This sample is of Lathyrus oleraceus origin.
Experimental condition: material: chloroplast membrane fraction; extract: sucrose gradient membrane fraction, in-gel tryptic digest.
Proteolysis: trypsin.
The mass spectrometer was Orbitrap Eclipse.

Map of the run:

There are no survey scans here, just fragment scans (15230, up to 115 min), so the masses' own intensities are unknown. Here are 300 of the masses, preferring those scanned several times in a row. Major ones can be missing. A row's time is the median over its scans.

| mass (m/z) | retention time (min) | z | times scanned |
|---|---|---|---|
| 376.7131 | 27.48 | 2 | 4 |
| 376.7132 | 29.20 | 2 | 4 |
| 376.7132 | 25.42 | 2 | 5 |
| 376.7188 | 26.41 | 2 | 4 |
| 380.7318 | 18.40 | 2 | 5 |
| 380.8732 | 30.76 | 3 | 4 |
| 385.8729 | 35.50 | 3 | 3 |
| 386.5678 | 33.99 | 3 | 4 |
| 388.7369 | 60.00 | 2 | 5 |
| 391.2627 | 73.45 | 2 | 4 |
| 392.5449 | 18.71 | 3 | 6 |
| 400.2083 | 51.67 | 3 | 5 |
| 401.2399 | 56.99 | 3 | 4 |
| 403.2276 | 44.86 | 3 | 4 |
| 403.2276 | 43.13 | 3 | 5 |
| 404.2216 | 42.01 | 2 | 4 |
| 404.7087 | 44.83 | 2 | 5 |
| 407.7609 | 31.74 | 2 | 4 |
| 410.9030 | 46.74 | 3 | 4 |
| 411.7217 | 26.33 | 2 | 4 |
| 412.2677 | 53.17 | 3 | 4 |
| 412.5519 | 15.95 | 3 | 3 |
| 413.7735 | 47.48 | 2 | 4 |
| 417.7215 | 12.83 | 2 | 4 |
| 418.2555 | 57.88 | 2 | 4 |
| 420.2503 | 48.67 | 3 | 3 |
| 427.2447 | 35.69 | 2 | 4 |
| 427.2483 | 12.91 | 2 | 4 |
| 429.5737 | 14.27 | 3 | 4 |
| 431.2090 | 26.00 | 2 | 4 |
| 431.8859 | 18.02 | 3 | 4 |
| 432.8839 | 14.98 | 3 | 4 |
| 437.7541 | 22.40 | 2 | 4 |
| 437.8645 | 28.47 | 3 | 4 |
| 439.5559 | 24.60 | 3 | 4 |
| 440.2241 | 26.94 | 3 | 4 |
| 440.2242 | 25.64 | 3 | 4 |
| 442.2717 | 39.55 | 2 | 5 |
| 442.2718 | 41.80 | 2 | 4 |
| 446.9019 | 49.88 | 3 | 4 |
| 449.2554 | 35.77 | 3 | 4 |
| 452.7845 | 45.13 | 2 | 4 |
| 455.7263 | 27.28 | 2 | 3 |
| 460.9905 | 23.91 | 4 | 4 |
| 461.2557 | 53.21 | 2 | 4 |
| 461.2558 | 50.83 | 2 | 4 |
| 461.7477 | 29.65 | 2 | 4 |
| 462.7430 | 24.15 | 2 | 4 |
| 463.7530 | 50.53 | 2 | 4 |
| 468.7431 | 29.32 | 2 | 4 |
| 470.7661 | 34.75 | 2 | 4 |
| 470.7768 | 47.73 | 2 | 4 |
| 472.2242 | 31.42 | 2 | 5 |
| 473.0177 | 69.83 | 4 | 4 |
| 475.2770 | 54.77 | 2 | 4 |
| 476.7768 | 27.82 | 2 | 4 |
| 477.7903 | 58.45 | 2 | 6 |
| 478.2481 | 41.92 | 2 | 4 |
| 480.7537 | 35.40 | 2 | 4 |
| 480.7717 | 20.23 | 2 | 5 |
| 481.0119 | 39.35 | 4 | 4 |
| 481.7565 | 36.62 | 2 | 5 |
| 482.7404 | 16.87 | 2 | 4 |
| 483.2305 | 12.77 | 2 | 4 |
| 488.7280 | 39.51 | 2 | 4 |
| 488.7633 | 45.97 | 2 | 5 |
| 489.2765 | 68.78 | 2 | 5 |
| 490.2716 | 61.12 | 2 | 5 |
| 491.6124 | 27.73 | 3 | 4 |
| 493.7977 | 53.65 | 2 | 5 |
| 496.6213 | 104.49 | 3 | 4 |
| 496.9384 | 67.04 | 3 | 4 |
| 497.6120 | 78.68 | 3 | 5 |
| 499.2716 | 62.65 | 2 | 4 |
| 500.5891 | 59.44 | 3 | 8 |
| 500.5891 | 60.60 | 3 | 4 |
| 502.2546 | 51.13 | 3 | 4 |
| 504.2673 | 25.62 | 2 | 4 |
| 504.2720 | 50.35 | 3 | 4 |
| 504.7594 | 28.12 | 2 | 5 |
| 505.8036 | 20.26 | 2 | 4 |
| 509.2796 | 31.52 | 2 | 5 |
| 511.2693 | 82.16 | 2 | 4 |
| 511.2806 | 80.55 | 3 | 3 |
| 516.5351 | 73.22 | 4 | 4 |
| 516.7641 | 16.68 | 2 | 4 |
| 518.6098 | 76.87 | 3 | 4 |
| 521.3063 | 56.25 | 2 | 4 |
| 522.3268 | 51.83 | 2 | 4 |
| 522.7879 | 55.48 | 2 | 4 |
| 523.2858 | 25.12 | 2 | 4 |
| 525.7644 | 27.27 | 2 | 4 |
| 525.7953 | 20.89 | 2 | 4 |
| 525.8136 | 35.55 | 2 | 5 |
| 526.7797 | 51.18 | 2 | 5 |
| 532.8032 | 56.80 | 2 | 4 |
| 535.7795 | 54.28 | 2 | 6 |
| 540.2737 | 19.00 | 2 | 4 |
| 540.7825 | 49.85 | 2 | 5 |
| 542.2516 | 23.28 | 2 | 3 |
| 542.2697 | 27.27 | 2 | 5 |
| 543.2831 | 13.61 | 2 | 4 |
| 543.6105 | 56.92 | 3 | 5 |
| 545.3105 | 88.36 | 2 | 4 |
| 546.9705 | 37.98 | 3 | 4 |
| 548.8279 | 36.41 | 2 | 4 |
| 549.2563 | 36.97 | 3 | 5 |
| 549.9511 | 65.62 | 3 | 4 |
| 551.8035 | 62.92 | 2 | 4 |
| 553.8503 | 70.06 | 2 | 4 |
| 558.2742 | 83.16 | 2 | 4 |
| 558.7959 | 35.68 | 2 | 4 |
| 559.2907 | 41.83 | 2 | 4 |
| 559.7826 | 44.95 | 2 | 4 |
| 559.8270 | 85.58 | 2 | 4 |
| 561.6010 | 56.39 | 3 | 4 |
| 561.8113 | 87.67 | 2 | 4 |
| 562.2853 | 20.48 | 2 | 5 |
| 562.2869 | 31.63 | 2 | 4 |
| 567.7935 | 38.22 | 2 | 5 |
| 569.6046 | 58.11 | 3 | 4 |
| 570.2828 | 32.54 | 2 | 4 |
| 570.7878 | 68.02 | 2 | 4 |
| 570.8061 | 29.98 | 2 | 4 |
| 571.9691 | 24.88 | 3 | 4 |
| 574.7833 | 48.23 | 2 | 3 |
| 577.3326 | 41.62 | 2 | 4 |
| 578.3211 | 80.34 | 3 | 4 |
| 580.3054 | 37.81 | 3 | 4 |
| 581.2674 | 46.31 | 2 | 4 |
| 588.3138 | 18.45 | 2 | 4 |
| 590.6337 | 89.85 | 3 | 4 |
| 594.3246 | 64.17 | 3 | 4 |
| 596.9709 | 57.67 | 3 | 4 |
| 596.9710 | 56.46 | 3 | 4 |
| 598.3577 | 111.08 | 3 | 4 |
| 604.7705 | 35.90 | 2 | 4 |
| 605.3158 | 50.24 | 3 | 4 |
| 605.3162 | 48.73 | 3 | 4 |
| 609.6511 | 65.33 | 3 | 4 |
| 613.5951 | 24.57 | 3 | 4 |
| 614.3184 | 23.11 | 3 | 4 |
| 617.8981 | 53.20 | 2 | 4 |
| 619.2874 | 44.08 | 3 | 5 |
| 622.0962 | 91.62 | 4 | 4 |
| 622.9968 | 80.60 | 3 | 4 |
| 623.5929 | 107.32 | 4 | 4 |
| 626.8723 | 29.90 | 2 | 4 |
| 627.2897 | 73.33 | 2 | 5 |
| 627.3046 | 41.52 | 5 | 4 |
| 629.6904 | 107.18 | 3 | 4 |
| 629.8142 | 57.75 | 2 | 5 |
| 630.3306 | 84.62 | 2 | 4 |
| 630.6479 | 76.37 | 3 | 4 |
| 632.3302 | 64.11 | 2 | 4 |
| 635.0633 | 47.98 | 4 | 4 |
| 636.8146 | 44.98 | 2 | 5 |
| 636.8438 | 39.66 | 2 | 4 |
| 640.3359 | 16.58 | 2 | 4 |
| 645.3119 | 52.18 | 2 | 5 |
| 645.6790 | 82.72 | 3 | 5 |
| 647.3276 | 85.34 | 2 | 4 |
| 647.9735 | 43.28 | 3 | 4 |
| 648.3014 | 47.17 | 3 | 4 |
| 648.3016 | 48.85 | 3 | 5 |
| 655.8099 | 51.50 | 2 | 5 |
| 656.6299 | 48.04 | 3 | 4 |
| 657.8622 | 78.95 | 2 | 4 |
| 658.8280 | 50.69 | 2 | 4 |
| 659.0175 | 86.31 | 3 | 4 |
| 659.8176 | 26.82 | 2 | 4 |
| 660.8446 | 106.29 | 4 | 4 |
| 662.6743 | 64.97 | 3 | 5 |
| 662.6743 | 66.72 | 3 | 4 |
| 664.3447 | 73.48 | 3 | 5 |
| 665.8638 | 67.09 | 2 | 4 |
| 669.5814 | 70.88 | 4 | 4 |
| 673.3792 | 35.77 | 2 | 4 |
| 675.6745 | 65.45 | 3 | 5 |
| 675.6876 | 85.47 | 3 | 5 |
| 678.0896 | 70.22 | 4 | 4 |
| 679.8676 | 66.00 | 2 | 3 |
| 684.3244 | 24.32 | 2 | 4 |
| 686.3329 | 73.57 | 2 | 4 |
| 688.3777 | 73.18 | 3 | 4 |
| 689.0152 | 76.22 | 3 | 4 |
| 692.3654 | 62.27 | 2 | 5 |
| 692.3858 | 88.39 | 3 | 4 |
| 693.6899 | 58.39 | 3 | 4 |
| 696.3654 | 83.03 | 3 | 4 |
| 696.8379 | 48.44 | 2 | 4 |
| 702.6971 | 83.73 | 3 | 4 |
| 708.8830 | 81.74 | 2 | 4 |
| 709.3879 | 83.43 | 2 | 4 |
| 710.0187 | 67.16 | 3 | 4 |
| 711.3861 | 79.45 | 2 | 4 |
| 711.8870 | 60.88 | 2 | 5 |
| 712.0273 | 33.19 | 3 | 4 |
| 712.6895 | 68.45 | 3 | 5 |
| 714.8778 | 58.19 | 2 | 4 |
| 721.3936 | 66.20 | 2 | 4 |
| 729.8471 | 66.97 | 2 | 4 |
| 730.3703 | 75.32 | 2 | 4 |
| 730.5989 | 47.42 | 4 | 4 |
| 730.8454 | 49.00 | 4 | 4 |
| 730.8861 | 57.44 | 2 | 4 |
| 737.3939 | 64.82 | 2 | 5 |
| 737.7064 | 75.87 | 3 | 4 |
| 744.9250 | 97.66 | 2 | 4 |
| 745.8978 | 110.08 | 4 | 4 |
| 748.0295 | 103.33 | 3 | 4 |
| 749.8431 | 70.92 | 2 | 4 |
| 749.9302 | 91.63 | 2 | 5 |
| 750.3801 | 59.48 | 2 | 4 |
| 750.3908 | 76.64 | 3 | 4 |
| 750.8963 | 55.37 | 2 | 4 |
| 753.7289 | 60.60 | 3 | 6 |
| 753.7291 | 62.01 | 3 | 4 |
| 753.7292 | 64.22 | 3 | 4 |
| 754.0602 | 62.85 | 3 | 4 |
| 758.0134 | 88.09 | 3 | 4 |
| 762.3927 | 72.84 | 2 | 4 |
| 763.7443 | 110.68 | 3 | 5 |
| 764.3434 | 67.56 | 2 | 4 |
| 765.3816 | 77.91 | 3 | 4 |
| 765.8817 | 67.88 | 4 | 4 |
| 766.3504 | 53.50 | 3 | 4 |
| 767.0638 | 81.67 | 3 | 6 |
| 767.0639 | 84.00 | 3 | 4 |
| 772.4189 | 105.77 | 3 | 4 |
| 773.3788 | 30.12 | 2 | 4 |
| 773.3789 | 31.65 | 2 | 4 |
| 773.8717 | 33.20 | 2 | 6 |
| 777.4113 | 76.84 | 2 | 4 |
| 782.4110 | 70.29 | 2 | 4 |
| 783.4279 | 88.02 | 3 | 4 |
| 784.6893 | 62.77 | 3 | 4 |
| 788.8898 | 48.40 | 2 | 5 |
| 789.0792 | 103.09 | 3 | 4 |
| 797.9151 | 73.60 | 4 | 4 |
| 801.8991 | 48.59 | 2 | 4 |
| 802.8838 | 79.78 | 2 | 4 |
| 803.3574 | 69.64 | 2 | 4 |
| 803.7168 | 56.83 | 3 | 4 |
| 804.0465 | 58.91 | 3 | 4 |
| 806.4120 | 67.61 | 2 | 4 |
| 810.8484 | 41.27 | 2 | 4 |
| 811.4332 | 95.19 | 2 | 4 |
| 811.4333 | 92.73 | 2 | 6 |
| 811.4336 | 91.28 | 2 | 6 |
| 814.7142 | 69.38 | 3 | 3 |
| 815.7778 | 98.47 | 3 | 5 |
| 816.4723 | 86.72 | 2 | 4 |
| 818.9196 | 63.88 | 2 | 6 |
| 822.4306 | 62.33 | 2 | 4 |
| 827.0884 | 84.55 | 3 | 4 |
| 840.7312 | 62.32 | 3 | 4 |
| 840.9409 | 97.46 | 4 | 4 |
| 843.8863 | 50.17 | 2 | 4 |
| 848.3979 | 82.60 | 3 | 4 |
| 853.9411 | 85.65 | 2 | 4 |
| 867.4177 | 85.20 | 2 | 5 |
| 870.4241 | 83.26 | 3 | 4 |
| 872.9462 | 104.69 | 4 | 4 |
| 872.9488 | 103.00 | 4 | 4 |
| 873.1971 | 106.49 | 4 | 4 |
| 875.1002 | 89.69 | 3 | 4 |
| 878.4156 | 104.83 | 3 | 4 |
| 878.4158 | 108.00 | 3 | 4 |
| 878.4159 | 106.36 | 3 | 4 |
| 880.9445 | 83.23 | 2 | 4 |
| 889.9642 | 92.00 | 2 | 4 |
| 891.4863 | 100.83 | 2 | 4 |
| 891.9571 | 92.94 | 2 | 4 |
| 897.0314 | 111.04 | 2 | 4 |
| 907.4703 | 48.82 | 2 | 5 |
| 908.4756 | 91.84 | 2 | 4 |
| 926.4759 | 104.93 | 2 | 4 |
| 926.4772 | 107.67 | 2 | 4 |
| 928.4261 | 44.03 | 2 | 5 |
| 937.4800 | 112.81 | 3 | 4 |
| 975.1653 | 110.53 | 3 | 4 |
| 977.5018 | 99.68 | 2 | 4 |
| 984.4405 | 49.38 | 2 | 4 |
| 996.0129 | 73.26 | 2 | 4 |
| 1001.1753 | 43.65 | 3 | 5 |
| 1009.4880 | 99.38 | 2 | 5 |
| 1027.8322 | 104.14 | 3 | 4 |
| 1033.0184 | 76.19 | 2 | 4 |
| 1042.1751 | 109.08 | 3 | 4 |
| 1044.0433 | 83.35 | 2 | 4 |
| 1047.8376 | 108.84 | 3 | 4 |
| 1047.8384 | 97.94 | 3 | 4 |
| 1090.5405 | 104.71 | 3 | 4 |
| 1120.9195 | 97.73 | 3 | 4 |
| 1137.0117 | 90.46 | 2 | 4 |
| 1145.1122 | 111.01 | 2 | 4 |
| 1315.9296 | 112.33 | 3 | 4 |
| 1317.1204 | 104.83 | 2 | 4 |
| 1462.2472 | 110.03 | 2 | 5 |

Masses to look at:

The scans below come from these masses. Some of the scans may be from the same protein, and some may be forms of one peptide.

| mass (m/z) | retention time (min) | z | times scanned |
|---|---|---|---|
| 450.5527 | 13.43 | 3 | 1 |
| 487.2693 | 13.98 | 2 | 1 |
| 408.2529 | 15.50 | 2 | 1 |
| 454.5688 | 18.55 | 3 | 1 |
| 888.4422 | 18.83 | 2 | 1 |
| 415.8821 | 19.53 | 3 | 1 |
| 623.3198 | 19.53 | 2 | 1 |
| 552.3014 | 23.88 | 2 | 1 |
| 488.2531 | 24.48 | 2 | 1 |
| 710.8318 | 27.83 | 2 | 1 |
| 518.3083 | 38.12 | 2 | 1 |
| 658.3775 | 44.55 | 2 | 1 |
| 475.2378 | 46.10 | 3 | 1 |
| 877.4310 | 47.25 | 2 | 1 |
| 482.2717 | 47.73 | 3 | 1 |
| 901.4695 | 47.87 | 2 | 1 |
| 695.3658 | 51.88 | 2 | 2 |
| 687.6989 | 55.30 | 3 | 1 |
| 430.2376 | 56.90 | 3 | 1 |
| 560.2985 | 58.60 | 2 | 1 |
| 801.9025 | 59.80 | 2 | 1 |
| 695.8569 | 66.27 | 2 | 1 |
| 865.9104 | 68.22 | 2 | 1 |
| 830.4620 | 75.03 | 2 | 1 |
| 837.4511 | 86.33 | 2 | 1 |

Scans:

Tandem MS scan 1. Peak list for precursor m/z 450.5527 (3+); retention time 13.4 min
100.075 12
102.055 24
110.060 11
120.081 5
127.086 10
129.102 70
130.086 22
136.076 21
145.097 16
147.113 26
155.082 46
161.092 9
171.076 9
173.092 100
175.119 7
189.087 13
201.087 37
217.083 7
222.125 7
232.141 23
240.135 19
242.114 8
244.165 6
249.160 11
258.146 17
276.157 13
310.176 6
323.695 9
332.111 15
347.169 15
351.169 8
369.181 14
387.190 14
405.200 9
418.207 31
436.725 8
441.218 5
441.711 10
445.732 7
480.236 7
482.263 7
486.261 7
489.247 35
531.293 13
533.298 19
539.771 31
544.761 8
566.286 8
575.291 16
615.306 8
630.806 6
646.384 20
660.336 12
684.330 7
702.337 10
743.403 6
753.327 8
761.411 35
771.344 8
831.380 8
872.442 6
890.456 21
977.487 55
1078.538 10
Putative peptide: AEATSEDLKEEK
Estimated confidence: 0.99
Fragment assignments:
a2	173.092
y1-H2O	129.102
y8	977.487
b2	201.087
y8²⁺	489.247
y6	761.411
y9²⁺	539.771
y1	147.113
immonium E	102.055
y1-NH3	130.086
y7	890.456
y5	646.384
y4	533.298
y2-H2O	258.146
y10²⁺	575.291
internal SED	332.111
y3-H2O	387.190
y2	276.157
internal TS	189.087
y9	1078.538
y3	405.200
internal TS-CO	161.092
internal TS-H2O	171.076
y5²⁺	323.695
y10-H2O²⁺	566.286
y7-H2O²⁺	436.725
internal SE	217.083
y7²⁺	445.732
internal EDLK	486.261
y7-H2O	872.442
y11-H2O²⁺	630.806
y6-H2O	743.403

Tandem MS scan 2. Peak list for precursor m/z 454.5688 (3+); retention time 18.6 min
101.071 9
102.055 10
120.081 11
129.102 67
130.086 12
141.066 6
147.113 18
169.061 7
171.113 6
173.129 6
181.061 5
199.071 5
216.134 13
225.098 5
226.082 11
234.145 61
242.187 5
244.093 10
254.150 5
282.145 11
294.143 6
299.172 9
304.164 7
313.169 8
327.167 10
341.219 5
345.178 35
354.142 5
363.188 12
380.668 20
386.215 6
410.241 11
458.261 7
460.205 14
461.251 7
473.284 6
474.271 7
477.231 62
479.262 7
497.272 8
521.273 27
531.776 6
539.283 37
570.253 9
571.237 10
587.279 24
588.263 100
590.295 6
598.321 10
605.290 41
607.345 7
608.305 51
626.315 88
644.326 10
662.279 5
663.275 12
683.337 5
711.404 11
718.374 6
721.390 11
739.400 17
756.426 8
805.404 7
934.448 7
Putative peptide: EGLKESLQNESK
Estimated confidence: 0.99
Fragment assignments:
y5-NH3	588.263
b6-H2O	626.315
y1-H2O	129.102
y4	477.231
y2	234.145
y5	605.290
b5-H2O	539.283
y3-H2O	345.178
y5-H2O	587.279
y1	147.113
b7-H2O	739.400
y4-NH3	460.205
y2-H2O	216.134
y1-NH3	130.086
y3	363.188
internal NE-H2O	226.082
b4-H2O	410.241
b3-H2O	282.145
internal NE	244.093
b6	644.326
a1	102.055
immonium Q	101.071
y8	934.448
y7	805.404
internal LKES	458.261
b2-H2O	169.061
internal GL	171.113
y6	718.374
y5-H2O²⁺	294.143
y9²⁺	531.776
internal LK	242.187

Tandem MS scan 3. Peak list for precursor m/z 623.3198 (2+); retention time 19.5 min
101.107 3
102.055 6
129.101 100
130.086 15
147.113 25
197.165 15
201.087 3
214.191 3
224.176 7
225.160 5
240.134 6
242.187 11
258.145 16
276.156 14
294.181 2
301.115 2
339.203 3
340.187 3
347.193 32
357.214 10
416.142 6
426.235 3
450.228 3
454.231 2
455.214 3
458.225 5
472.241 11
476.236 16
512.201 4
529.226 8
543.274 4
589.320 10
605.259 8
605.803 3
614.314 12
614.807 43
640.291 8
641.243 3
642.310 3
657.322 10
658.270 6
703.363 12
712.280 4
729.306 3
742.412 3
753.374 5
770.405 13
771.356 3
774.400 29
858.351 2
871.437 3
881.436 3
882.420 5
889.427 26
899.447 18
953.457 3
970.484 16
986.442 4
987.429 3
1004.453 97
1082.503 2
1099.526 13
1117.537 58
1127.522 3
Putative peptide: KLDDANLEAEK
Estimated confidence: 0.99
Fragment assignments:
y1-H2O	129.101
y9	1004.453
y10	1117.537
p-NH3²⁺	614.807
y3	347.193
y7	774.400
y8	889.427
y1	147.113
b8	899.447
b9	970.484
y4	476.236
y2-H2O	258.145
y1-NH3	130.086
y2	276.156
b10	1099.526
b7	770.405
y6	703.363
p-H2O²⁺	614.314
b2	242.187
b4	472.241
b6	657.322
y5	589.320
b3	357.214
b6-NH3	640.291
b2-H2O	224.176
internal DDAN	416.142
immonium E	102.055
b8-NH3	882.420
y4-H2O	458.225
b7-NH3	753.374
b2-NH3	225.160
b5	543.274
y9-H2O	986.442
b8²⁺	450.228
a2	214.191
a7	742.412
b3-H2O	339.203
a1	101.107
y9-NH3	987.429
b9-NH3	953.457
internal EA	201.087
b3-NH3	340.187
b8-H2O	881.436
b4-NH3	455.214
b4-H2O	454.231
internal DAN	301.115
b10-NH3	1082.503

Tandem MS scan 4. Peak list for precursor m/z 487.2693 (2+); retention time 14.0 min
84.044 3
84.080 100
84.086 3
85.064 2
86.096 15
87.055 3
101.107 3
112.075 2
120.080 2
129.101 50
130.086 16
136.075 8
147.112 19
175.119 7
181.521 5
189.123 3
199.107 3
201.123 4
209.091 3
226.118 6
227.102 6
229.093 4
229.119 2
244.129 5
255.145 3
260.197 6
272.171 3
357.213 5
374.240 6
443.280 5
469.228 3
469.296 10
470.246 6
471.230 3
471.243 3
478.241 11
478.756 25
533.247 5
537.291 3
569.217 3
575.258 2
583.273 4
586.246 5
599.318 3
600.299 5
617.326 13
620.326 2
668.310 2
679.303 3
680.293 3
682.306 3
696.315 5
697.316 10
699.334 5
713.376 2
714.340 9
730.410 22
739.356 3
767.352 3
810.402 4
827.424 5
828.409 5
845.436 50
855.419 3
Putative peptide: KDLENNLK
Estimated confidence: 0.99
Fragment assignments:
immonium K-NH3	84.080
y1-H2O	129.101
y7	845.436
p-NH3²⁺	478.756
y6	730.410
y1	147.112
y1-NH3	130.086
immonium L/I	86.096
y5	617.326
b6-NH3	697.316
b6	714.340
b2-NH3	227.102
y2	260.197
b2-H2O	226.118
y3	374.240
b5	600.299
y7-NH3	828.409
b7	827.424
b3	357.213
b2	244.129
b5-NH3	583.273
b7-NH3	810.402
internal NN	229.093
internal DL-CO	201.123
immonium E-H2O	84.044
a1	101.107
y5-H2O	599.318
b4-NH3	469.228
immonium N	87.055
internal DL	229.119
y6-NH3	713.376

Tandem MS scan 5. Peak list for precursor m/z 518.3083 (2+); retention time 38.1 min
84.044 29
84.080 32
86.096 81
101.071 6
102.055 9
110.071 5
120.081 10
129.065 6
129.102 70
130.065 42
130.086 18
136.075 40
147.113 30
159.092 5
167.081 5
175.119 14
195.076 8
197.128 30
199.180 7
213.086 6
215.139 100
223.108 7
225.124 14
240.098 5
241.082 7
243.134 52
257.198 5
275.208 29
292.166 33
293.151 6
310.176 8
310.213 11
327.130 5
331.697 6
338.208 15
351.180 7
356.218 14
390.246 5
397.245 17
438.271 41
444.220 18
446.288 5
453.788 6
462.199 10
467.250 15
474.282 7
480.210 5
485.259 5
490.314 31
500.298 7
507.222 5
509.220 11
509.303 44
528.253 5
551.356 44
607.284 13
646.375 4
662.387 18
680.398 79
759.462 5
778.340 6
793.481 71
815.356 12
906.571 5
Putative peptide: ELIEIYKK
Estimated confidence: 0.99
Fragment assignments:
a2	215.139
immonium L/I	86.096
y5	680.398
y6	793.481
y1-H2O	129.102
b2	243.134
p-H2O²⁺	509.303
y4	551.356
y3	438.271
immonium Y	136.075
internal YK	292.166
immonium K-NH3	84.080
y1	147.113
immonium E-H2O	84.044
y2	275.208
y5-H2O	662.387
y1-NH3	130.086
y6²⁺	397.245
b3-H2O	338.208
b4-H2O	467.250
b2-H2O	225.124
b3	356.218
a1	102.055
y5-H2O²⁺	331.697
y7²⁺	453.788
y2-H2O	257.198
y7	906.571
b4	485.259

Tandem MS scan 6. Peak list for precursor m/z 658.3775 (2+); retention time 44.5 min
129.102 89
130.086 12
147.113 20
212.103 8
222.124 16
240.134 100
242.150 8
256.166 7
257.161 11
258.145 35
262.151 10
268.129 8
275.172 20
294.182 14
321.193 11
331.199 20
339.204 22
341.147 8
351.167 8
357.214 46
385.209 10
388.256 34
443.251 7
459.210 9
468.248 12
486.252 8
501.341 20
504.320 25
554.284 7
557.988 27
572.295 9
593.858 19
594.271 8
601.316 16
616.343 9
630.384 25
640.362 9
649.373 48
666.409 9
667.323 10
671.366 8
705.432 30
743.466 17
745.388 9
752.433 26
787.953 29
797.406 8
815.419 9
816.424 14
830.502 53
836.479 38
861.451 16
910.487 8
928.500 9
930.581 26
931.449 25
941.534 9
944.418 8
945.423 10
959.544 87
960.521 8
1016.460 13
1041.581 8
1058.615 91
Putative peptide: EKVESIEILQK
Estimated confidence: 0.99
Fragment assignments:
b2-H2O	240.134
y9	1058.615
y1-H2O	129.102
y8	959.544
y7	830.502
p-H2O²⁺	649.373
b3	357.214
b2	258.145
y3	388.256
y5	630.384
b3-H2O	339.204
y2	275.172
y4	501.341
y1	147.113
y10²⁺	593.858
y6	743.466
b4-H2O	468.248
y1-NH3	130.086
y2-H2O	257.161
internal ESIE	459.210
b7	815.419
y8-H2O	941.534
b8	928.500
b9	1041.581
internal LQ	242.150
b4	486.252
b8-H2O	910.487
b7-H2O	797.406
internal SIEI	443.251

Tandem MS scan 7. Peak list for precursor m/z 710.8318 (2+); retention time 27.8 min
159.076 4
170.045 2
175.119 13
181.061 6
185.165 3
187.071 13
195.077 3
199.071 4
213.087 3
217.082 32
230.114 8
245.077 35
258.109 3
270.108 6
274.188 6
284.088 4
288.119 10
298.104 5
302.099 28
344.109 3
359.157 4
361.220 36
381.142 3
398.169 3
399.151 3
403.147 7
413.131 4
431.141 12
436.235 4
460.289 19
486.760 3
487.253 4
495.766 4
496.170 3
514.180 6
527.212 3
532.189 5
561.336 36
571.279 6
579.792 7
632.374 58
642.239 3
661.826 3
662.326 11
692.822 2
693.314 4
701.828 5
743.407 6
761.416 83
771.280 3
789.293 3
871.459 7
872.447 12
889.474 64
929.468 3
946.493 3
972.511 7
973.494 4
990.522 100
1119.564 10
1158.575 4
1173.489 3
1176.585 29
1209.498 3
Putative peptide: DEGETQEATVSVR
Estimated confidence: 0.99
Fragment assignments:
y9	990.522
y7	761.416
y8	889.474
y6	632.374
y5	561.336
y3	361.220
b2	245.077
a2	217.082
y11	1176.585
b3	302.099
y4	460.289
y1	175.119
internal EG	187.071
b4	431.141
y8-NH3	872.447
internal GET	288.119
y10	1119.564
internal TQ	230.114
a4	403.147
y11-H2O²⁺	579.792
y8-H2O	871.459
y9-H2O	972.511
y7-H2O	743.407
b5-H2O	514.180
y2	274.188
internal GET-H2O	270.108
b5	532.189
p-H2O²⁺	701.828
y8-H2O²⁺	436.235
b4-H2O	413.131
y11-H2O	1158.575
internal ETQ	359.157
y9-NH3	973.494
y9²⁺	495.766
internal EG-CO	159.076
y9-NH3²⁺	487.253
b3-H2O	284.088
b6-H2O	642.239
b7	789.293
y9-H2O²⁺	486.760
b7-H2O	771.280
internal QE	258.109

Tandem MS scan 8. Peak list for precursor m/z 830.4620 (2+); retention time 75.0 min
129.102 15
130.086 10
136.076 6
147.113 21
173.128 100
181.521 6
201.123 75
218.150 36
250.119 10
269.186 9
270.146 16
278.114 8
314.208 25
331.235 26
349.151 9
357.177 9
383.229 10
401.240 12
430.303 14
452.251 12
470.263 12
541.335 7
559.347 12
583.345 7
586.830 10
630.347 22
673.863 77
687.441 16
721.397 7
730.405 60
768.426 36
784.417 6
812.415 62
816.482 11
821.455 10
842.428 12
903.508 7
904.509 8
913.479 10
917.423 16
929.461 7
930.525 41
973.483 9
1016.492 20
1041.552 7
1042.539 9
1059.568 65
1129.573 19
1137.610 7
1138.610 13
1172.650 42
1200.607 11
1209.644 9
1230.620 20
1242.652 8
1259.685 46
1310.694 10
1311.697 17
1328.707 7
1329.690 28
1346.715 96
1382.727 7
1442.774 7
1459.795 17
Putative peptide: SLISSLENEKEVLAK
Estimated confidence: 0.99
Fragment assignments:
a2	173.128
y12	1346.715
y12²⁺	673.863
b2	201.123
y9	1059.568
b7	730.405
y11	1259.685
y10	1172.650
y8	930.525
y2	218.150
b12	1329.690
y3	331.235
b3	314.208
y11²⁺	630.347
y1	147.113
b11	1230.620
y13	1459.795
y6	687.441
y1-H2O	129.102
y4	430.303
y5	559.347
b5-H2O	470.263
b4	401.240
y7	816.482
b4-H2O	383.229
y1-NH3	130.086
p-H2O²⁺	821.455
y10²⁺	586.830
y9-NH3	1042.539
b9	973.483
internal LEN	357.177
y11-NH3	1242.652
b13	1442.774
y9-H2O	1041.552
y13-H2O²⁺	721.397
y5-H2O	541.335
y12-H2O	1328.707
b6-H2O	583.345

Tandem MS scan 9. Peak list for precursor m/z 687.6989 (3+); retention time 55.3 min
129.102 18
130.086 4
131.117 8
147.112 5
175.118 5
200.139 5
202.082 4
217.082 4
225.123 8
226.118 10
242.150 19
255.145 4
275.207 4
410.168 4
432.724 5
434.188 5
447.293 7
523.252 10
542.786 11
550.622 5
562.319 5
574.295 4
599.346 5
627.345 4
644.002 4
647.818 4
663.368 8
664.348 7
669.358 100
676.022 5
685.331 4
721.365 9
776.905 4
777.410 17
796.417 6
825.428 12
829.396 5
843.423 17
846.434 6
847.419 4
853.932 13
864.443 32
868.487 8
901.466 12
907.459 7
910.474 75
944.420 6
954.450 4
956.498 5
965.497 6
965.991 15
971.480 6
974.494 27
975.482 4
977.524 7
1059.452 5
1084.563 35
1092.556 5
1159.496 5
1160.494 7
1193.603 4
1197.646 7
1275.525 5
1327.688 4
Putative peptide: LQIDRLETDLSNTDTAKK
Estimated confidence: 0.99
Fragment assignments:
y16²⁺	910.474
b9	1084.563
y8	864.443
y17²⁺	974.494
b2	242.150
y1-H2O	129.102
y7	777.410
y17-NH3²⁺	965.991
y15²⁺	853.932
y16-H2O²⁺	901.466
b9²⁺	542.786
b7	868.487
b2-NH3	225.123
y6	663.368
y9	977.524
y4	447.293
b10	1197.646
y8-H2O	846.434
y14²⁺	796.417
y17-H2O²⁺	965.497
y5	562.319
y1	147.112
y10	1092.556
internal AK	200.139
y8²⁺	432.724
y1-NH3	130.086
y2	275.207
y8-NH3	847.419
y11	1193.603
internal SN	202.082
internal TD	217.082

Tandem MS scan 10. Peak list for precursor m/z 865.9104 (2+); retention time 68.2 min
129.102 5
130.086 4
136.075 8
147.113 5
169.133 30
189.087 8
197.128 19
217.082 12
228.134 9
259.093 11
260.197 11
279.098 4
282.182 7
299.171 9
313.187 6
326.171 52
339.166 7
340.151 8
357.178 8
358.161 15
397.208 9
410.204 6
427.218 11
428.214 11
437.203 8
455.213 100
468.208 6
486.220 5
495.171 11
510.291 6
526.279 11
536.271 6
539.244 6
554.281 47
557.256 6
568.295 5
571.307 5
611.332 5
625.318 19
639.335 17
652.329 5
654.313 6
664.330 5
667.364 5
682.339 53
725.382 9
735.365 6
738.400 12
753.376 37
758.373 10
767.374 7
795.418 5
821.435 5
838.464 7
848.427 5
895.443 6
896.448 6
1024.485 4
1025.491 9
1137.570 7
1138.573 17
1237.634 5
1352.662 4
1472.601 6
Putative peptide: SEYDVLEKDYNDLK
Estimated confidence: 0.90
Fragment assignments:
b2	217.082
y2	260.197
b4	495.171
immonium Y	136.075
a2	189.087
y9	1137.570
y7+i	896.448
y7	895.443
y5	652.329
y1	147.113
y1-H2O	129.102
y8	1024.485
y1-NH3	130.086

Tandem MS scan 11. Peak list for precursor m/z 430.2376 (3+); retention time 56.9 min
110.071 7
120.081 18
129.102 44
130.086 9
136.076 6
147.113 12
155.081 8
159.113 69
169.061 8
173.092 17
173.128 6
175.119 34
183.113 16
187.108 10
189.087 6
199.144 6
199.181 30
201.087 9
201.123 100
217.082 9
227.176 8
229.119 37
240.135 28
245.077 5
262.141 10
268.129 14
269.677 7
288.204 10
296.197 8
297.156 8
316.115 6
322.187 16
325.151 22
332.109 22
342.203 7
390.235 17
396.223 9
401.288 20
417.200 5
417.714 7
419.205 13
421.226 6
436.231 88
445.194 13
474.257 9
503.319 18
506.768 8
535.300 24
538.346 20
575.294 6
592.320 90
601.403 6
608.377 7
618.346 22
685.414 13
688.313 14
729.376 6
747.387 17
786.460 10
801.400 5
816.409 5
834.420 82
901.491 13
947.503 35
Putative peptide: IDLLSEDLKDK
Estimated confidence: 0.99
Fragment assignments:
a2	201.123
y7	834.420
y1-H2O	129.102
b2	229.119
y8	947.503
internal SED	332.109
y5	618.346
y4	503.319
y3	390.235
y6	747.387
internal LSED	445.194
y1	147.113
y2	262.141
y3-NH3²⁺	187.108
y8²⁺	474.257
y1-NH3	130.086
y7²⁺	417.714
b3	342.203
y6-H2O	729.376
y7-H2O	816.409

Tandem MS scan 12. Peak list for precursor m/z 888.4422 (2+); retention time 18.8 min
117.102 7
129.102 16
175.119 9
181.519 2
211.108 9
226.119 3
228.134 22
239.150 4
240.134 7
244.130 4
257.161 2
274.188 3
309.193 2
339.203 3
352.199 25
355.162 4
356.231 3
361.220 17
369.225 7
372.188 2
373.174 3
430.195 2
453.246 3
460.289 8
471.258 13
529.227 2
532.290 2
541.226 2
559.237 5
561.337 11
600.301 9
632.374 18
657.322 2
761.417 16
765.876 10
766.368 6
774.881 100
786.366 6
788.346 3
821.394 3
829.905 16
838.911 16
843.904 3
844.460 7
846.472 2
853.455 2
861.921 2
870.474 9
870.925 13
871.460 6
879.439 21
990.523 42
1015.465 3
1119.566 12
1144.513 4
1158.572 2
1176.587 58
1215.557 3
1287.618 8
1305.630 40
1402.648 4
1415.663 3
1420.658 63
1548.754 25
Against scan 7, the neutral mass is about 355.22 Da heavier. Recurring here: that scan's y3, y4, y5, y6, y7, y9, y10 and y11. Shifted by that mass: that scan's b2 to 600.301 (b5 here), b3 to 657.322 (b6 here), b4 to 786.366 (b7 here), b7 to 1144.513 (b10 here).
Putative peptide: VQKDEGETQEATVSVR
Estimated confidence: 0.99
Fragment assignments:
y14²⁺	774.881
y13	1420.658
y11	1176.587
y9	990.523
y12	1305.630
y14	1548.754
b2	228.134
p-H2O²⁺	879.439
y6	632.374
y3	361.220
y15²⁺	838.911
y7	761.417
y15-H2O²⁺	829.905
b4	471.258
y10	1119.566
y5	561.337
y14-H2O²⁺	765.876
y1	175.119
b5	600.301
b2-NH3	211.108
y12-H2O	1287.618
y4	460.289
b7	786.366
y14-NH3²⁺	766.368
y8-H2O	871.460
b10	1144.513
internal KD	244.130
y13-H2O	1402.648
internal KDE-H2O	355.162
b13	1415.663
internal KDE	373.174
b3	356.231
y2	274.188
b4-H2O	453.246
b9	1015.465
b11	1215.557
b3-NH3	339.203
y2-NH3	257.161
b6	657.322
y11-H2O	1158.572
internal QKD	372.188
internal KDEG	430.195

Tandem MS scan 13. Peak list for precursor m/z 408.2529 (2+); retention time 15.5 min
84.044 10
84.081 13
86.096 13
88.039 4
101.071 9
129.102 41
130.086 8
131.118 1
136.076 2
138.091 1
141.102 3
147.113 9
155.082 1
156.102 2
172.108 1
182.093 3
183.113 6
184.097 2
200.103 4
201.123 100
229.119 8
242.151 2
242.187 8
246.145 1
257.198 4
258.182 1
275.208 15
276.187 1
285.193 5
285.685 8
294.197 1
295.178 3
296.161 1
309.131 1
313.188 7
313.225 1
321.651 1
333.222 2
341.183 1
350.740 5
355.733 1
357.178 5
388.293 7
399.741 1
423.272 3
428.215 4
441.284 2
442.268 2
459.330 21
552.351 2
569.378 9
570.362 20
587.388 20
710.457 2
Putative peptide: DLQALKK
Estimated confidence: 0.99
Fragment assignments:
a2	201.123
y1-H2O	129.102
y4	459.330
y5	587.388
y5-NH3	570.362
y2	275.208
immonium L/I	86.096
immonium K-NH3	84.081
immonium Q-NH3	84.044
y1	147.113
immonium Q	101.071
b2	229.119
internal LK	242.187
y5-NH3²⁺	285.685
y1-NH3	130.086
internal LQA	313.188
y3	388.293
b3	357.178
y6²⁺	350.740
b4	428.215
internal QA	200.103
a1	88.039
y2-H2O	257.198
internal LQ	242.151
internal QALK	441.284
y2-NH3	258.182
y5²⁺	294.197
internal QA-CO	172.108
p-NH3²⁺	399.741
internal ALK	313.225

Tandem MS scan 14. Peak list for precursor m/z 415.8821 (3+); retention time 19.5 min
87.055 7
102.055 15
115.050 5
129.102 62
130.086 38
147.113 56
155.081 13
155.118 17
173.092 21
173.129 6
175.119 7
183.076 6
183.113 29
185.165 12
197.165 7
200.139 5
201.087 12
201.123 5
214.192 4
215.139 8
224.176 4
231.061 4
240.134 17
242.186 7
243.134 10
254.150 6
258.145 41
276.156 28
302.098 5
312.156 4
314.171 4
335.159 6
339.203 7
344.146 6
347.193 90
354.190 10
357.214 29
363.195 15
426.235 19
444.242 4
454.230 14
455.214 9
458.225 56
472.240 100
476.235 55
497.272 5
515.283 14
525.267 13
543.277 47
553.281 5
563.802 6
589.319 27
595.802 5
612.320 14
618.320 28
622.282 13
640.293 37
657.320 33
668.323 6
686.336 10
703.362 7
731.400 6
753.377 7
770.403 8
The same neutral mass as scan 3, in a different charge state and at about the same time. The peaks in common include that scan's b6, b7, y1, y2, y3, y4, y5 and y6.
Putative peptide: KLDDANLEAEK
Estimated confidence: 0.99
Fragment assignments:
b4	472.240
y3	347.193
y1-H2O	129.102
y1	147.113
y4-H2O	458.225
y4	476.235
b5	543.277
y2-H2O	258.145
y1-NH3	130.086
b6-NH3	640.293
b6	657.320
b3	357.214
y2	276.156
y5	589.319
internal EA-CO	173.092
immonium E	102.055
b4-H2O	454.230
a5	515.283
b5-H2O	525.267
internal EA	201.087
y6-NH3	686.336
internal LE	243.134
b4-NH3	455.214
b7	770.403
internal LE-CO	215.139
b3-H2O	339.203
y6	703.362
immonium N	87.055
b2	242.186
b7-NH3	753.377
internal LDD	344.146
internal EA-H2O	183.076
internal DDA	302.098
b2-H2O	224.176
internal DD	231.061
a2	214.192
a4	444.242
internal LEA	314.171

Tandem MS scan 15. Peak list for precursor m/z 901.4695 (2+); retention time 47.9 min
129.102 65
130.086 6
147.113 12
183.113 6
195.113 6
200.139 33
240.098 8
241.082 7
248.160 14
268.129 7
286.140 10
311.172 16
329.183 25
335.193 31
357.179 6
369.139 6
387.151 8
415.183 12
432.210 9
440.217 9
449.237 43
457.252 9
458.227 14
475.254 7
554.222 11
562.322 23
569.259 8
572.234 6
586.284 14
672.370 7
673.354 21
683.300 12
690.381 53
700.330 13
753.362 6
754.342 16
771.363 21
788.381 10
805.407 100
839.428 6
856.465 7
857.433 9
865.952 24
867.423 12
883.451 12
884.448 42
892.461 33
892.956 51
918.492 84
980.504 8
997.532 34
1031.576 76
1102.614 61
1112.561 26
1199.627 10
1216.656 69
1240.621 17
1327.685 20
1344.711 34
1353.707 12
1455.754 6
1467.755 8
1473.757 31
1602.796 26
Putative peptide: AKEEQNALIDQLNSTK
Estimated confidence: 0.99
Fragment assignments:
y7	805.407
y8	918.492
y9	1031.576
y11	1216.656
y1-H2O	129.102
y10	1102.614
y6	690.381
p-NH3²⁺	892.956
y4	449.237
b8	884.448
b9	997.532
y12	1344.711
b2	200.139
p-H2O²⁺	892.461
y13	1473.757
y3	335.193
y14	1602.796
b10	1112.561
b3	329.183
y15²⁺	865.952
y5	562.322
y6-NH3	673.354
b7	771.363
y12-NH3	1327.685
b11	1240.621
b7-NH3	754.342
b3-H2O	311.172
b4	458.227
b5	586.284
y2	248.160
b6	700.330
b6-NH3	683.300
b12	1353.707
y1	147.113
b8-NH3	867.423
y7-NH3	788.381
y11-NH3	1199.627
y4-NH3	432.210
y15-NH3²⁺	857.433
b4-H2O	440.217
b5-NH3	569.259
b13	1467.755
b9-NH3	980.504
internal EEQ	387.151
y6-H2O	672.370
internal IDQ	357.179
y1-NH3	130.086
internal EEQ-H2O	369.139
y13-H2O	1455.754
b2-NH3	183.113

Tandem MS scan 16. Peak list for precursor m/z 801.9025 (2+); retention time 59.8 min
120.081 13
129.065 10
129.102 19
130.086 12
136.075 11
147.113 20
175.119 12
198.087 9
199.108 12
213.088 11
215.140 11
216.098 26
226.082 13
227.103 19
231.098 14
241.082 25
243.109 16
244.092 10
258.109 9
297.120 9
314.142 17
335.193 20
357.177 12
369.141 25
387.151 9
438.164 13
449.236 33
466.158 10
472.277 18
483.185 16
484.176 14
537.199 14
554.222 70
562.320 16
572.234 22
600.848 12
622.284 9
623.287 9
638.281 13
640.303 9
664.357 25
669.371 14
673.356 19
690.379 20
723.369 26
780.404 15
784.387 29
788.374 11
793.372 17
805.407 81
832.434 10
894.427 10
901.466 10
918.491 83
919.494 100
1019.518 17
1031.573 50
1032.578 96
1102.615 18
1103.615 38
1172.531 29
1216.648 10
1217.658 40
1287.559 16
Against scan 15, this peptide measures about 199.13 Da lighter. The peaks in common include that scan's y4, y5, y6, y7, y8, y9, y10 and y11. Shifted by that mass: that scan's b5 to 387.151 (b3 here), b7 to 572.234 (b5 here).
Putative peptide: EEQNALIDQLNSTK
Estimated confidence: 0.99
Fragment assignments:
y8	918.491
y7	805.407
b5-H2O	554.222
y9	1031.573
y4	449.236
internal DQ-CO	216.098
b3-H2O	369.141
b2-H2O	241.082
b5	572.234
y1	147.113
y6	690.379
y3	335.193
y6-NH3	673.356
y1-H2O	129.102
y10	1102.615
b4-H2O	483.185
y5	562.320
internal QN	243.109
a2	231.098
y1-NH3	130.086
internal IDQ	357.177
y7-NH3	788.374
y11	1216.648
internal DQ	244.092
y8-NH3	901.466
b3	387.151
internal EQ	258.109

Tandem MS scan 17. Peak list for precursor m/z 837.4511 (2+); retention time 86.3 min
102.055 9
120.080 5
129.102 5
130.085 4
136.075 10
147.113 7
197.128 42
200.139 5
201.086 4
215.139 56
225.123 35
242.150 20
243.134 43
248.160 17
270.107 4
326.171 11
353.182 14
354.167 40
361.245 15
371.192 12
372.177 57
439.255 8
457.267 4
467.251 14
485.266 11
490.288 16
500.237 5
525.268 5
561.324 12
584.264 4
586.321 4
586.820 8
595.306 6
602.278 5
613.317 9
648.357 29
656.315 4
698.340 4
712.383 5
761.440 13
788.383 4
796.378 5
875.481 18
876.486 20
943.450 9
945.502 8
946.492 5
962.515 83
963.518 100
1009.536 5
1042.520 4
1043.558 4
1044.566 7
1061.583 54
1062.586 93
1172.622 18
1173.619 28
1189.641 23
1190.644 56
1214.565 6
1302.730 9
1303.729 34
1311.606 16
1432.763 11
Putative peptide: ELELQVSNLSAELTK
Estimated confidence: 0.99
Fragment assignments:
y9+i	963.518
y9	962.515
b3	372.177
a2	215.139
y10	1061.583
b2	243.134
b3-H2O	354.167
b2-H2O	225.123
y6	648.357
y11	1189.641
internal LQ	242.150
y11-NH3	1172.622
y8	875.481
y2	248.160
y4	490.288
y3	361.245
b4-H2O	467.251
internal ELQ-H2O	353.182
y7	761.440
y5	561.324
internal ELQ	371.192
b4	485.266
y12	1302.730
a1	102.055
b5	613.317
y1	147.113
y10-NH3	1044.566
b5-H2O	595.306
b6	712.383
y1-H2O	129.102
y11-H2O²⁺	586.321
a4	457.267
y1-NH3	130.085
internal AE	201.086

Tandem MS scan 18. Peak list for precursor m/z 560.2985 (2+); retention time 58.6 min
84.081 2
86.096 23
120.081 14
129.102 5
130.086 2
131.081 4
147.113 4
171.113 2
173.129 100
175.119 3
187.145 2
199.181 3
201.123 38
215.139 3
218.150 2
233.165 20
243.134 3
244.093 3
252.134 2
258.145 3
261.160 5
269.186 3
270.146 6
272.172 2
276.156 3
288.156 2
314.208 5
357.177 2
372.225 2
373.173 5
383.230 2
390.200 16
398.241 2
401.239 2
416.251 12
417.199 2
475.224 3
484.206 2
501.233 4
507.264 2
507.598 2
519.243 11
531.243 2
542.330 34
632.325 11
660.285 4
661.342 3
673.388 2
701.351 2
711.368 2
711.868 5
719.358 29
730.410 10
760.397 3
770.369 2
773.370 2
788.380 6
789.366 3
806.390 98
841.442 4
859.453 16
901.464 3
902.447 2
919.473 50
Compared with scan 8, the neutral mass is about 540.33 Da lighter. Shared peaks include that scan's b2, b3, b4 and y1. Shifted by that mass: scan 8's y7 to 276.156 (y2 here), y8 to 390.200 (y3 here), y9 to 519.243 (y4 here), y10 to 632.325 (y5 here), y11 to 719.358 (y6 here).
Putative peptide: SLISSLENEK
Estimated confidence: 0.99
Fragment assignments:
a2	173.129
y7	806.390
y8	919.473
b2	201.123
y6	719.358
immonium L/I	86.096
y3	390.200
y5	632.325
y4	519.243
internal ISS-H2O	270.146
y7-H2O	788.380
y3-NH3	373.173
y1-H2O	129.102
b3	314.208
y4-H2O	501.233
y1	147.113
internal LE-CO	215.139
y8-H2O	901.464
internal LE	243.134
y2-H2O	258.145
y2	276.156
internal EN	244.093
y7-NH3	789.366
internal SSLE	417.199
immonium K-NH3	84.081
y1-NH3	130.086
internal LEN	357.177
y8-NH3	902.447
b4-H2O	383.230
b4	401.239
y6-H2O	701.351
internal ISS	288.156

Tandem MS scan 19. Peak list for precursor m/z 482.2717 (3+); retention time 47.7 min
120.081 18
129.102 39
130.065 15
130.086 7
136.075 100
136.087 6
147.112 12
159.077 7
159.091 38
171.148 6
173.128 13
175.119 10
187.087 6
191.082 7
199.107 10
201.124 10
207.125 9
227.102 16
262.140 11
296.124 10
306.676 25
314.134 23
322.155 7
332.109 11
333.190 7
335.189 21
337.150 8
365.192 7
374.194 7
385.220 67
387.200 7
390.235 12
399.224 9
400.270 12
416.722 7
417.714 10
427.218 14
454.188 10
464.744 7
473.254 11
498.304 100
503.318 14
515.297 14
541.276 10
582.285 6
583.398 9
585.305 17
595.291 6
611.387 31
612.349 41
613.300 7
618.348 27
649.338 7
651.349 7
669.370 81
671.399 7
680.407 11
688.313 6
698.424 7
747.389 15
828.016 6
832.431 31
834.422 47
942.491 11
Compared with scan 11, the neutral mass is about 156.10 Da heavier. Recurring here: scan 11's y1, y2, y3, y4, y5, y6, y7 and y7²⁺. Shifted by that mass: that scan's b2 to 385.220 (b3 here), b3 to 498.304 (b4 here).
Putative peptide: RIDLLSEDLKDK
Estimated confidence: 0.99
Fragment assignments:
b4	498.304
b3	385.220
y7	834.422
y1-H2O	129.102
b5	611.387
y5	618.348
y6	747.389
y4	503.318
y3	390.235
y1	147.112
internal SED	332.109
b6-H2O	680.407
b8	942.491
y2	262.140
y7²⁺	417.714
a5	583.398
y6²⁺	374.194
b6	698.424
y6-H2O²⁺	365.192
y1-NH3	130.086

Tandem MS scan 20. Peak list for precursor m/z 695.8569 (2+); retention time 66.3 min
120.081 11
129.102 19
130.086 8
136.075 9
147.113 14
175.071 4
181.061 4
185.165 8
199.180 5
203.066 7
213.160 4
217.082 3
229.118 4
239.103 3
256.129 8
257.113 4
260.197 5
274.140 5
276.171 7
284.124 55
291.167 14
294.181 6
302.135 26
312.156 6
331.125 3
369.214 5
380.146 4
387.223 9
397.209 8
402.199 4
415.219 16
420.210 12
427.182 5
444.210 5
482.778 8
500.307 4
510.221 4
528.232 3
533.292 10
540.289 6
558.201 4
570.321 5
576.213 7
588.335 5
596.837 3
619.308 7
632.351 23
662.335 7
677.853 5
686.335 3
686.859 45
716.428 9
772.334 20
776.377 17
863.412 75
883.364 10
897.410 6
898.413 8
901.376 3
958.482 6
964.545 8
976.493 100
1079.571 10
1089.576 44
Putative peptide: N(deam)SVILSNELEGSK
Estimated confidence: 0.99
Fragment assignments:
y9	976.493
y8	863.412
b3-H2O	284.124
y10	1089.576
b3	302.135
y1-H2O	129.102
y7	776.377
b4	415.219
y1	147.113
y3	291.167
y4	420.210
y5	533.292
a4	387.223
internal VI-CO	185.165
y1-NH3	130.086
b4-H2O	397.209
b2	203.066
y6	662.335
y9-H2O	958.482
a3	274.140
internal LSNE	444.210
internal VI	213.160
y4-H2O	402.199
a2	175.071
internal SNE	331.125

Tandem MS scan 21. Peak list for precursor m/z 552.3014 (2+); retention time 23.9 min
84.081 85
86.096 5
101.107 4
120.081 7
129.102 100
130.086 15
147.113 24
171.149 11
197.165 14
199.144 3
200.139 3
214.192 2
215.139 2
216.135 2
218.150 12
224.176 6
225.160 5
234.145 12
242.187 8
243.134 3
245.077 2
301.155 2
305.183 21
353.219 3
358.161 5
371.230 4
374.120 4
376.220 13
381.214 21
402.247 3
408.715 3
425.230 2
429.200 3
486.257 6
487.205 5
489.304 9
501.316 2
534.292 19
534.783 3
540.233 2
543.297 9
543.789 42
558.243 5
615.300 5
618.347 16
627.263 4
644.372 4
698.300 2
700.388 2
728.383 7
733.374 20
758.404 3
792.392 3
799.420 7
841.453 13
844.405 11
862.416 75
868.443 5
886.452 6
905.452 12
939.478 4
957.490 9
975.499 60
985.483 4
Putative peptide: KLEDELASAK
Estimated confidence: 0.99
Fragment assignments:
y1-H2O	129.102
immonium K-NH3	84.081
y8	862.416
y9	975.499
p-NH3²⁺	543.789
y1	147.113
y3	305.183
y7	733.374
y6	618.347
y1-NH3	130.086
y4	376.220
y2	218.150
y8-H2O	844.405
y5	489.304
p-H2O²⁺	543.297
b9	957.490
b2	242.187
b7	799.420
b6	728.383
b8	886.452
b4	486.257
b2-H2O	224.176
b8-H2O	868.443
b2-NH3	225.160
immonium L/I	86.096
b5	615.300
internal LEDE	487.205
internal LED	358.161
b3	371.230
internal EDE	374.120
a1	101.107
b9-H2O	939.478
y2-H2O	200.139
b3-H2O	353.219
internal DELA	429.200
internal LE	243.134
internal ED	245.077
a2	214.192
internal LE-CO	215.139
a6	700.388

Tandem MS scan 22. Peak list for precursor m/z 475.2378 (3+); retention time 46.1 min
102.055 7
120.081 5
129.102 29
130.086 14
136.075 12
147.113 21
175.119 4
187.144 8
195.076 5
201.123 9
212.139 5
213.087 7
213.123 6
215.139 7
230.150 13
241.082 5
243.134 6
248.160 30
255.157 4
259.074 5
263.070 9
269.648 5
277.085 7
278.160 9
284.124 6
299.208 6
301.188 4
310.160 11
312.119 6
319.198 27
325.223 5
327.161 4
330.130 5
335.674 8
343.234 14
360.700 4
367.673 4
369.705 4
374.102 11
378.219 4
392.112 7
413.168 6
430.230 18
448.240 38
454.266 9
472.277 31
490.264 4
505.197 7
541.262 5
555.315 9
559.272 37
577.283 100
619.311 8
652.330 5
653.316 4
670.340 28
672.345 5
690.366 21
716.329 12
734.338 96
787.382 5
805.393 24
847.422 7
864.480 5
Putative peptide: KTIEM(ox)DLEEATK
Estimated confidence: 0.99
Fragment assignments:
y5	577.283
b6	734.338
y4	448.240
y5-H2O	559.272
b4	472.277
y2	248.160
y1-H2O	129.102
b6-CH4SO	670.340
y3	319.198
y7	805.393
y6	690.366
y1	147.113
y4-H2O	430.230
y1-NH3	130.086
b3	343.234
b2	230.150
b6-H2O	716.329
b5²⁺	310.160
internal EM(ox)D-H2O	374.102
b5-CH4SO	555.315
internal M(ox)D	263.070
b4-H2O	454.266
internal TI-CO	187.144
b5	619.311
b7	847.422
internal TI	215.139
immonium E	102.055
internal EM(ox)D	392.112
internal EM(ox)	277.085
internal IEM(ox)D	505.197
internal EEA-H2O	312.119
b2-NH3	213.123
internal IE	243.134
y7-H2O	787.382
b2-H2O	212.139
internal EEA	330.130
b3-H2O	325.223
internal EM(ox)-H2O	259.074
b6²⁺	367.673
y3-H2O	301.188

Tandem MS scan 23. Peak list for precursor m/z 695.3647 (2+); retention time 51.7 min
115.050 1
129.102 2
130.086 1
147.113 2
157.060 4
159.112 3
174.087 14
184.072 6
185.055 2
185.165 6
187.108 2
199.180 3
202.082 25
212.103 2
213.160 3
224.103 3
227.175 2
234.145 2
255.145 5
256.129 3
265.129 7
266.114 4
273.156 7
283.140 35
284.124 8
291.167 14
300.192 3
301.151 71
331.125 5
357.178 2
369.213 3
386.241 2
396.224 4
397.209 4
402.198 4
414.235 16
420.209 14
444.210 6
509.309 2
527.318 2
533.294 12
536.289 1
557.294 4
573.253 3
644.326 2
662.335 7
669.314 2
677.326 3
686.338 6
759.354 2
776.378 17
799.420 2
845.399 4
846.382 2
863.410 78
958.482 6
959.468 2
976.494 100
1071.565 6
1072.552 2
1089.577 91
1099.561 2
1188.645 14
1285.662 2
Relative to scan 20, this peptide measures about 0.98 Da lighter. Recurring here: that scan's y3, y4, y5, y6, y7, y8, y9 and y10. Moved by the same mass: that scan's b2 to 202.082, b3 to 301.151, b4 to 414.235.
Putative peptide: NSVILSNELEGSK
Estimated confidence: 0.99
Fragment assignments:
y9	976.494
y10	1089.577
y8	863.410
b3	301.151
b3-H2O	283.140
b2	202.082
y7	776.378
b4	414.235
y11	1188.645
y3	291.167
y4	420.209
a2	174.087
y5	533.294
b3-NH3	284.124
a3	273.156
y6	662.335
b2-H2O	184.072
y9-H2O	958.482
internal VI-CO	185.165
internal LSNE	444.210
y10-H2O	1071.565
internal SNE	331.125
y4-H2O	402.198
y8-H2O	845.399
b4-H2O	396.224
b4-NH3	397.209
internal VI	213.160
internal IL-CO	199.180
internal SV-CO	159.112
internal SVI	300.192
y1	147.113
y1-H2O	129.102
y2	234.145
y8-NH3	846.382
b10	1099.561
y9-NH3	959.468
internal IL	227.175
y10-NH3	1072.552
b2-NH3	185.055
y7-NH3	759.354
internal NEL	357.178
b5	527.318
internal SV	187.108
a4	386.241
y6-H2O	644.326
b5-H2O	509.309
y10-H2O²⁺	536.289
y1-NH3	130.086

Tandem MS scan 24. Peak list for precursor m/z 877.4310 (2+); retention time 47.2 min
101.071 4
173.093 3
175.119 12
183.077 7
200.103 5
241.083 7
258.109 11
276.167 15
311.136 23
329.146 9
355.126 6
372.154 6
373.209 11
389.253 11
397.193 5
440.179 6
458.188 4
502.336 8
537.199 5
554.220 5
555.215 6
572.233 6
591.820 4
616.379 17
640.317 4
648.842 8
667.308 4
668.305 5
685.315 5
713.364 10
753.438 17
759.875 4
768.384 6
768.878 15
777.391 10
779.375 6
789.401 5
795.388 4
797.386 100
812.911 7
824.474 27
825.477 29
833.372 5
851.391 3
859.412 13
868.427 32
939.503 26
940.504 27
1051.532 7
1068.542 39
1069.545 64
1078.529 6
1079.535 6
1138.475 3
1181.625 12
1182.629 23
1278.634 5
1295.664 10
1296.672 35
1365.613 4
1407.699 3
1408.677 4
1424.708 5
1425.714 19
Putative peptide: EAQENIEDAHNLITR via the M+1 peak
Estimated confidence: 0.99
Fragment assignments:
y9+i	1069.545
y9	1068.542
y11+i	1296.672
y7+i	825.477
y7	824.474
y8+i	940.504
y8	939.503
y10+i	1182.629
b3-H2O	311.136
y12+i	1425.714
y5	616.379
y6	753.438
y2	276.167
y1	175.119
y10	1181.625
y3	389.253
internal QE	258.109
y11	1295.664
b3	329.146
y4	502.336
b2-H2O	183.077
y13-NH3²⁺	768.384
b5	572.233
internal QEN	372.154
b4-H2O	440.179
y12	1424.708
b6	685.315
y11-NH3	1278.634
internal AQ	200.103
b5-H2O	554.220
b6-H2O	667.308
immonium Q	101.071
b4	458.188
y12-NH3	1407.699
a2	173.093

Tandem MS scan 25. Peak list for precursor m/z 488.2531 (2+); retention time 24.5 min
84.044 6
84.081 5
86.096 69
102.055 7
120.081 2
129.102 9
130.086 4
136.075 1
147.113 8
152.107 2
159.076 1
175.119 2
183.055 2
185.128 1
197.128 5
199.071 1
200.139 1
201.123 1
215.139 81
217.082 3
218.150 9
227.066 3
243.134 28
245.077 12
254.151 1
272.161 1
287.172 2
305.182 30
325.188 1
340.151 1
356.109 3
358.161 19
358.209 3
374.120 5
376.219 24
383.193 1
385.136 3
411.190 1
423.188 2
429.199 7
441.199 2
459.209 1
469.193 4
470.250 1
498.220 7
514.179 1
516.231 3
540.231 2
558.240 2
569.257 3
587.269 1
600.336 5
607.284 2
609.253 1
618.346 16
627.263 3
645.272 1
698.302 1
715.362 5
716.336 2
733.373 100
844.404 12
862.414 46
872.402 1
Compared with scan 21, this peptide measures about 128.10 Da lighter. Shared peaks include scan 21's y1, y2, y3, y4, y6, y7 and y8. Shifted by that mass: that scan's b3 to 243.134 (b2 here), b4 to 358.161 (b3 here).
Putative peptide: LEDELASAK
Estimated confidence: 0.99
Fragment assignments:
y7	733.373
a2	215.139
immonium L/I	86.096
y8	862.414
y3	305.182
b2	243.134
y4	376.219
b3	358.161
y6	618.346
internal ED	245.077
y8-H2O	844.404
y2	218.150
y1-H2O	129.102
y1	147.113
internal DELA	429.199
immonium E	102.055
immonium E-H2O	84.044
y7-H2O	715.362
immonium K-NH3	84.081
y6-H2O	600.336
internal EDE	374.120
b4-H2O	469.193
y1-NH3	130.086
internal ED-CO	217.082
internal EDE-H2O	356.109
y4-H2O	358.209
internal ED-H2O	227.066
y3-H2O	287.172
y2-H2O	200.139
internal LAS	272.161
internal AS	159.076
internal LAS-H2O	254.151
internal LA	185.128
y2-NH3	201.123
b3-H2O	340.151

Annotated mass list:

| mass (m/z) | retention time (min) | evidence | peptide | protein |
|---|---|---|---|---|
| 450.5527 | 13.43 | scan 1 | AEATSEDLKEEK | MAR-binding filament-like protein 1-1 (A0A9D4ZZZ5) |
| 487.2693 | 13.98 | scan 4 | KDLENNLK | MAR-binding filament-like protein 1-1 (A0A9D4ZZZ5) |
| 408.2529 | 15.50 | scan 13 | DLQALKK | MAR-binding filament-like protein 1-1 (A0A9D4ZZZ5) |
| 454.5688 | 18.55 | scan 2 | EGLKESLQNESK | MAR-binding filament-like protein 1-1 (A0A9D4ZZZ5) |
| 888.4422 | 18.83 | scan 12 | VQKDEGETQEATVSVR | MAR-binding filament-like protein 1-1 (A0A9D4ZZZ5) |
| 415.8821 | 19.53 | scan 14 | KLDDANLEAEK | MAR-binding filament-like protein 1-1 (A0A9D4ZZZ5) |
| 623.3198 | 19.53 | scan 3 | KLDDANLEAEK | MAR-binding filament-like protein 1-1 (A0A9D4ZZZ5) |
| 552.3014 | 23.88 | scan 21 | KLEDELASAK | MAR-binding filament-like protein 1-1 (A0A9D4ZZZ5) |
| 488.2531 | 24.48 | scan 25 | LEDELASAK | MAR-binding filament-like protein 1-1 (A0A9D4ZZZ5) |
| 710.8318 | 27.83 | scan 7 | DEGETQEATVSVR | MAR-binding filament-like protein 1-1 (A0A9D4ZZZ5) |
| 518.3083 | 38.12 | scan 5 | ELIEIYKK | MAR-binding filament-like protein 1-1 (A0A9D4ZZZ5) |
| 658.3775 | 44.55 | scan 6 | EKVESIEILQK | MAR-binding filament-like protein 1-1 (A0A9D4ZZZ5) |
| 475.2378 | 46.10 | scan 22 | KTIEM(ox)DLEEATK | MAR-binding filament-like protein 1-1 (A0A9D4ZZZ5) |
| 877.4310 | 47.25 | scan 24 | EAQENIEDAHNLITR via the M+1 peak | MAR-binding filament-like protein 1-1 (A0A9D4ZZZ5) |
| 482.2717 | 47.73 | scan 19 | RIDLLSEDLKDK | MAR-binding filament-like protein 1-1 (A0A9D4ZZZ5) |
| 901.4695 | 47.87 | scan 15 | AKEEQNALIDQLNSTK | MAR-binding filament-like protein 1-1 (A0A9D4ZZZ5) |
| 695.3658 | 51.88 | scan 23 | NSVILSNELEGSK | MAR-binding filament-like protein 1-1 (A0A9D4ZZZ5) |
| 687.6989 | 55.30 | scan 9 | LQIDRLETDLSNTDTAKK | MAR-binding filament-like protein 1-1 (A0A9D4ZZZ5) |
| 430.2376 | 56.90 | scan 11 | IDLLSEDLKDK | MAR-binding filament-like protein 1-1 (A0A9D4ZZZ5) |
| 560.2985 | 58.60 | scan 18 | SLISSLENEK | MAR-binding filament-like protein 1-1 (A0A9D4ZZZ5) |
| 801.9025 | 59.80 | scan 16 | EEQNALIDQLNSTK | MAR-binding filament-like protein 1-1 (A0A9D4ZZZ5) |
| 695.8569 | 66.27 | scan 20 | N(deam)SVILSNELEGSK | MAR-binding filament-like protein 1-1 (A0A9D4ZZZ5) |
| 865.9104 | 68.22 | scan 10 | SEYDVLEKDYNDLK | MAR-binding filament-like protein 1-1 (A0A9D4ZZZ5) |
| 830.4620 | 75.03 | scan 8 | SLISSLENEKEVLAK | MAR-binding filament-like protein 1-1 (A0A9D4ZZZ5) |
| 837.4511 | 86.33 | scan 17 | ELELQVSNLSAELTK | MAR-binding filament-like protein 1-1 (A0A9D4ZZZ5) |

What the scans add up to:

- Scans 1, 2, 3, 4, 5, 6, 7, 8, 9, 10, 11, 12, 13, 14, 15, 16, 17, 18, 19, 20, 21, 22, 23, 24 and 25: 23 peptides of MAR-binding filament-like protein 1-1 (KIW84_074473, A0A9D4ZZZ5). These scans cover residues 293-308, 330-377, 456-469, 519-530, 569-583, 591-601, 640-659, 668-674, 684-695, 703-730, 741-755, 769-778 and 803-818 of its 829 residues.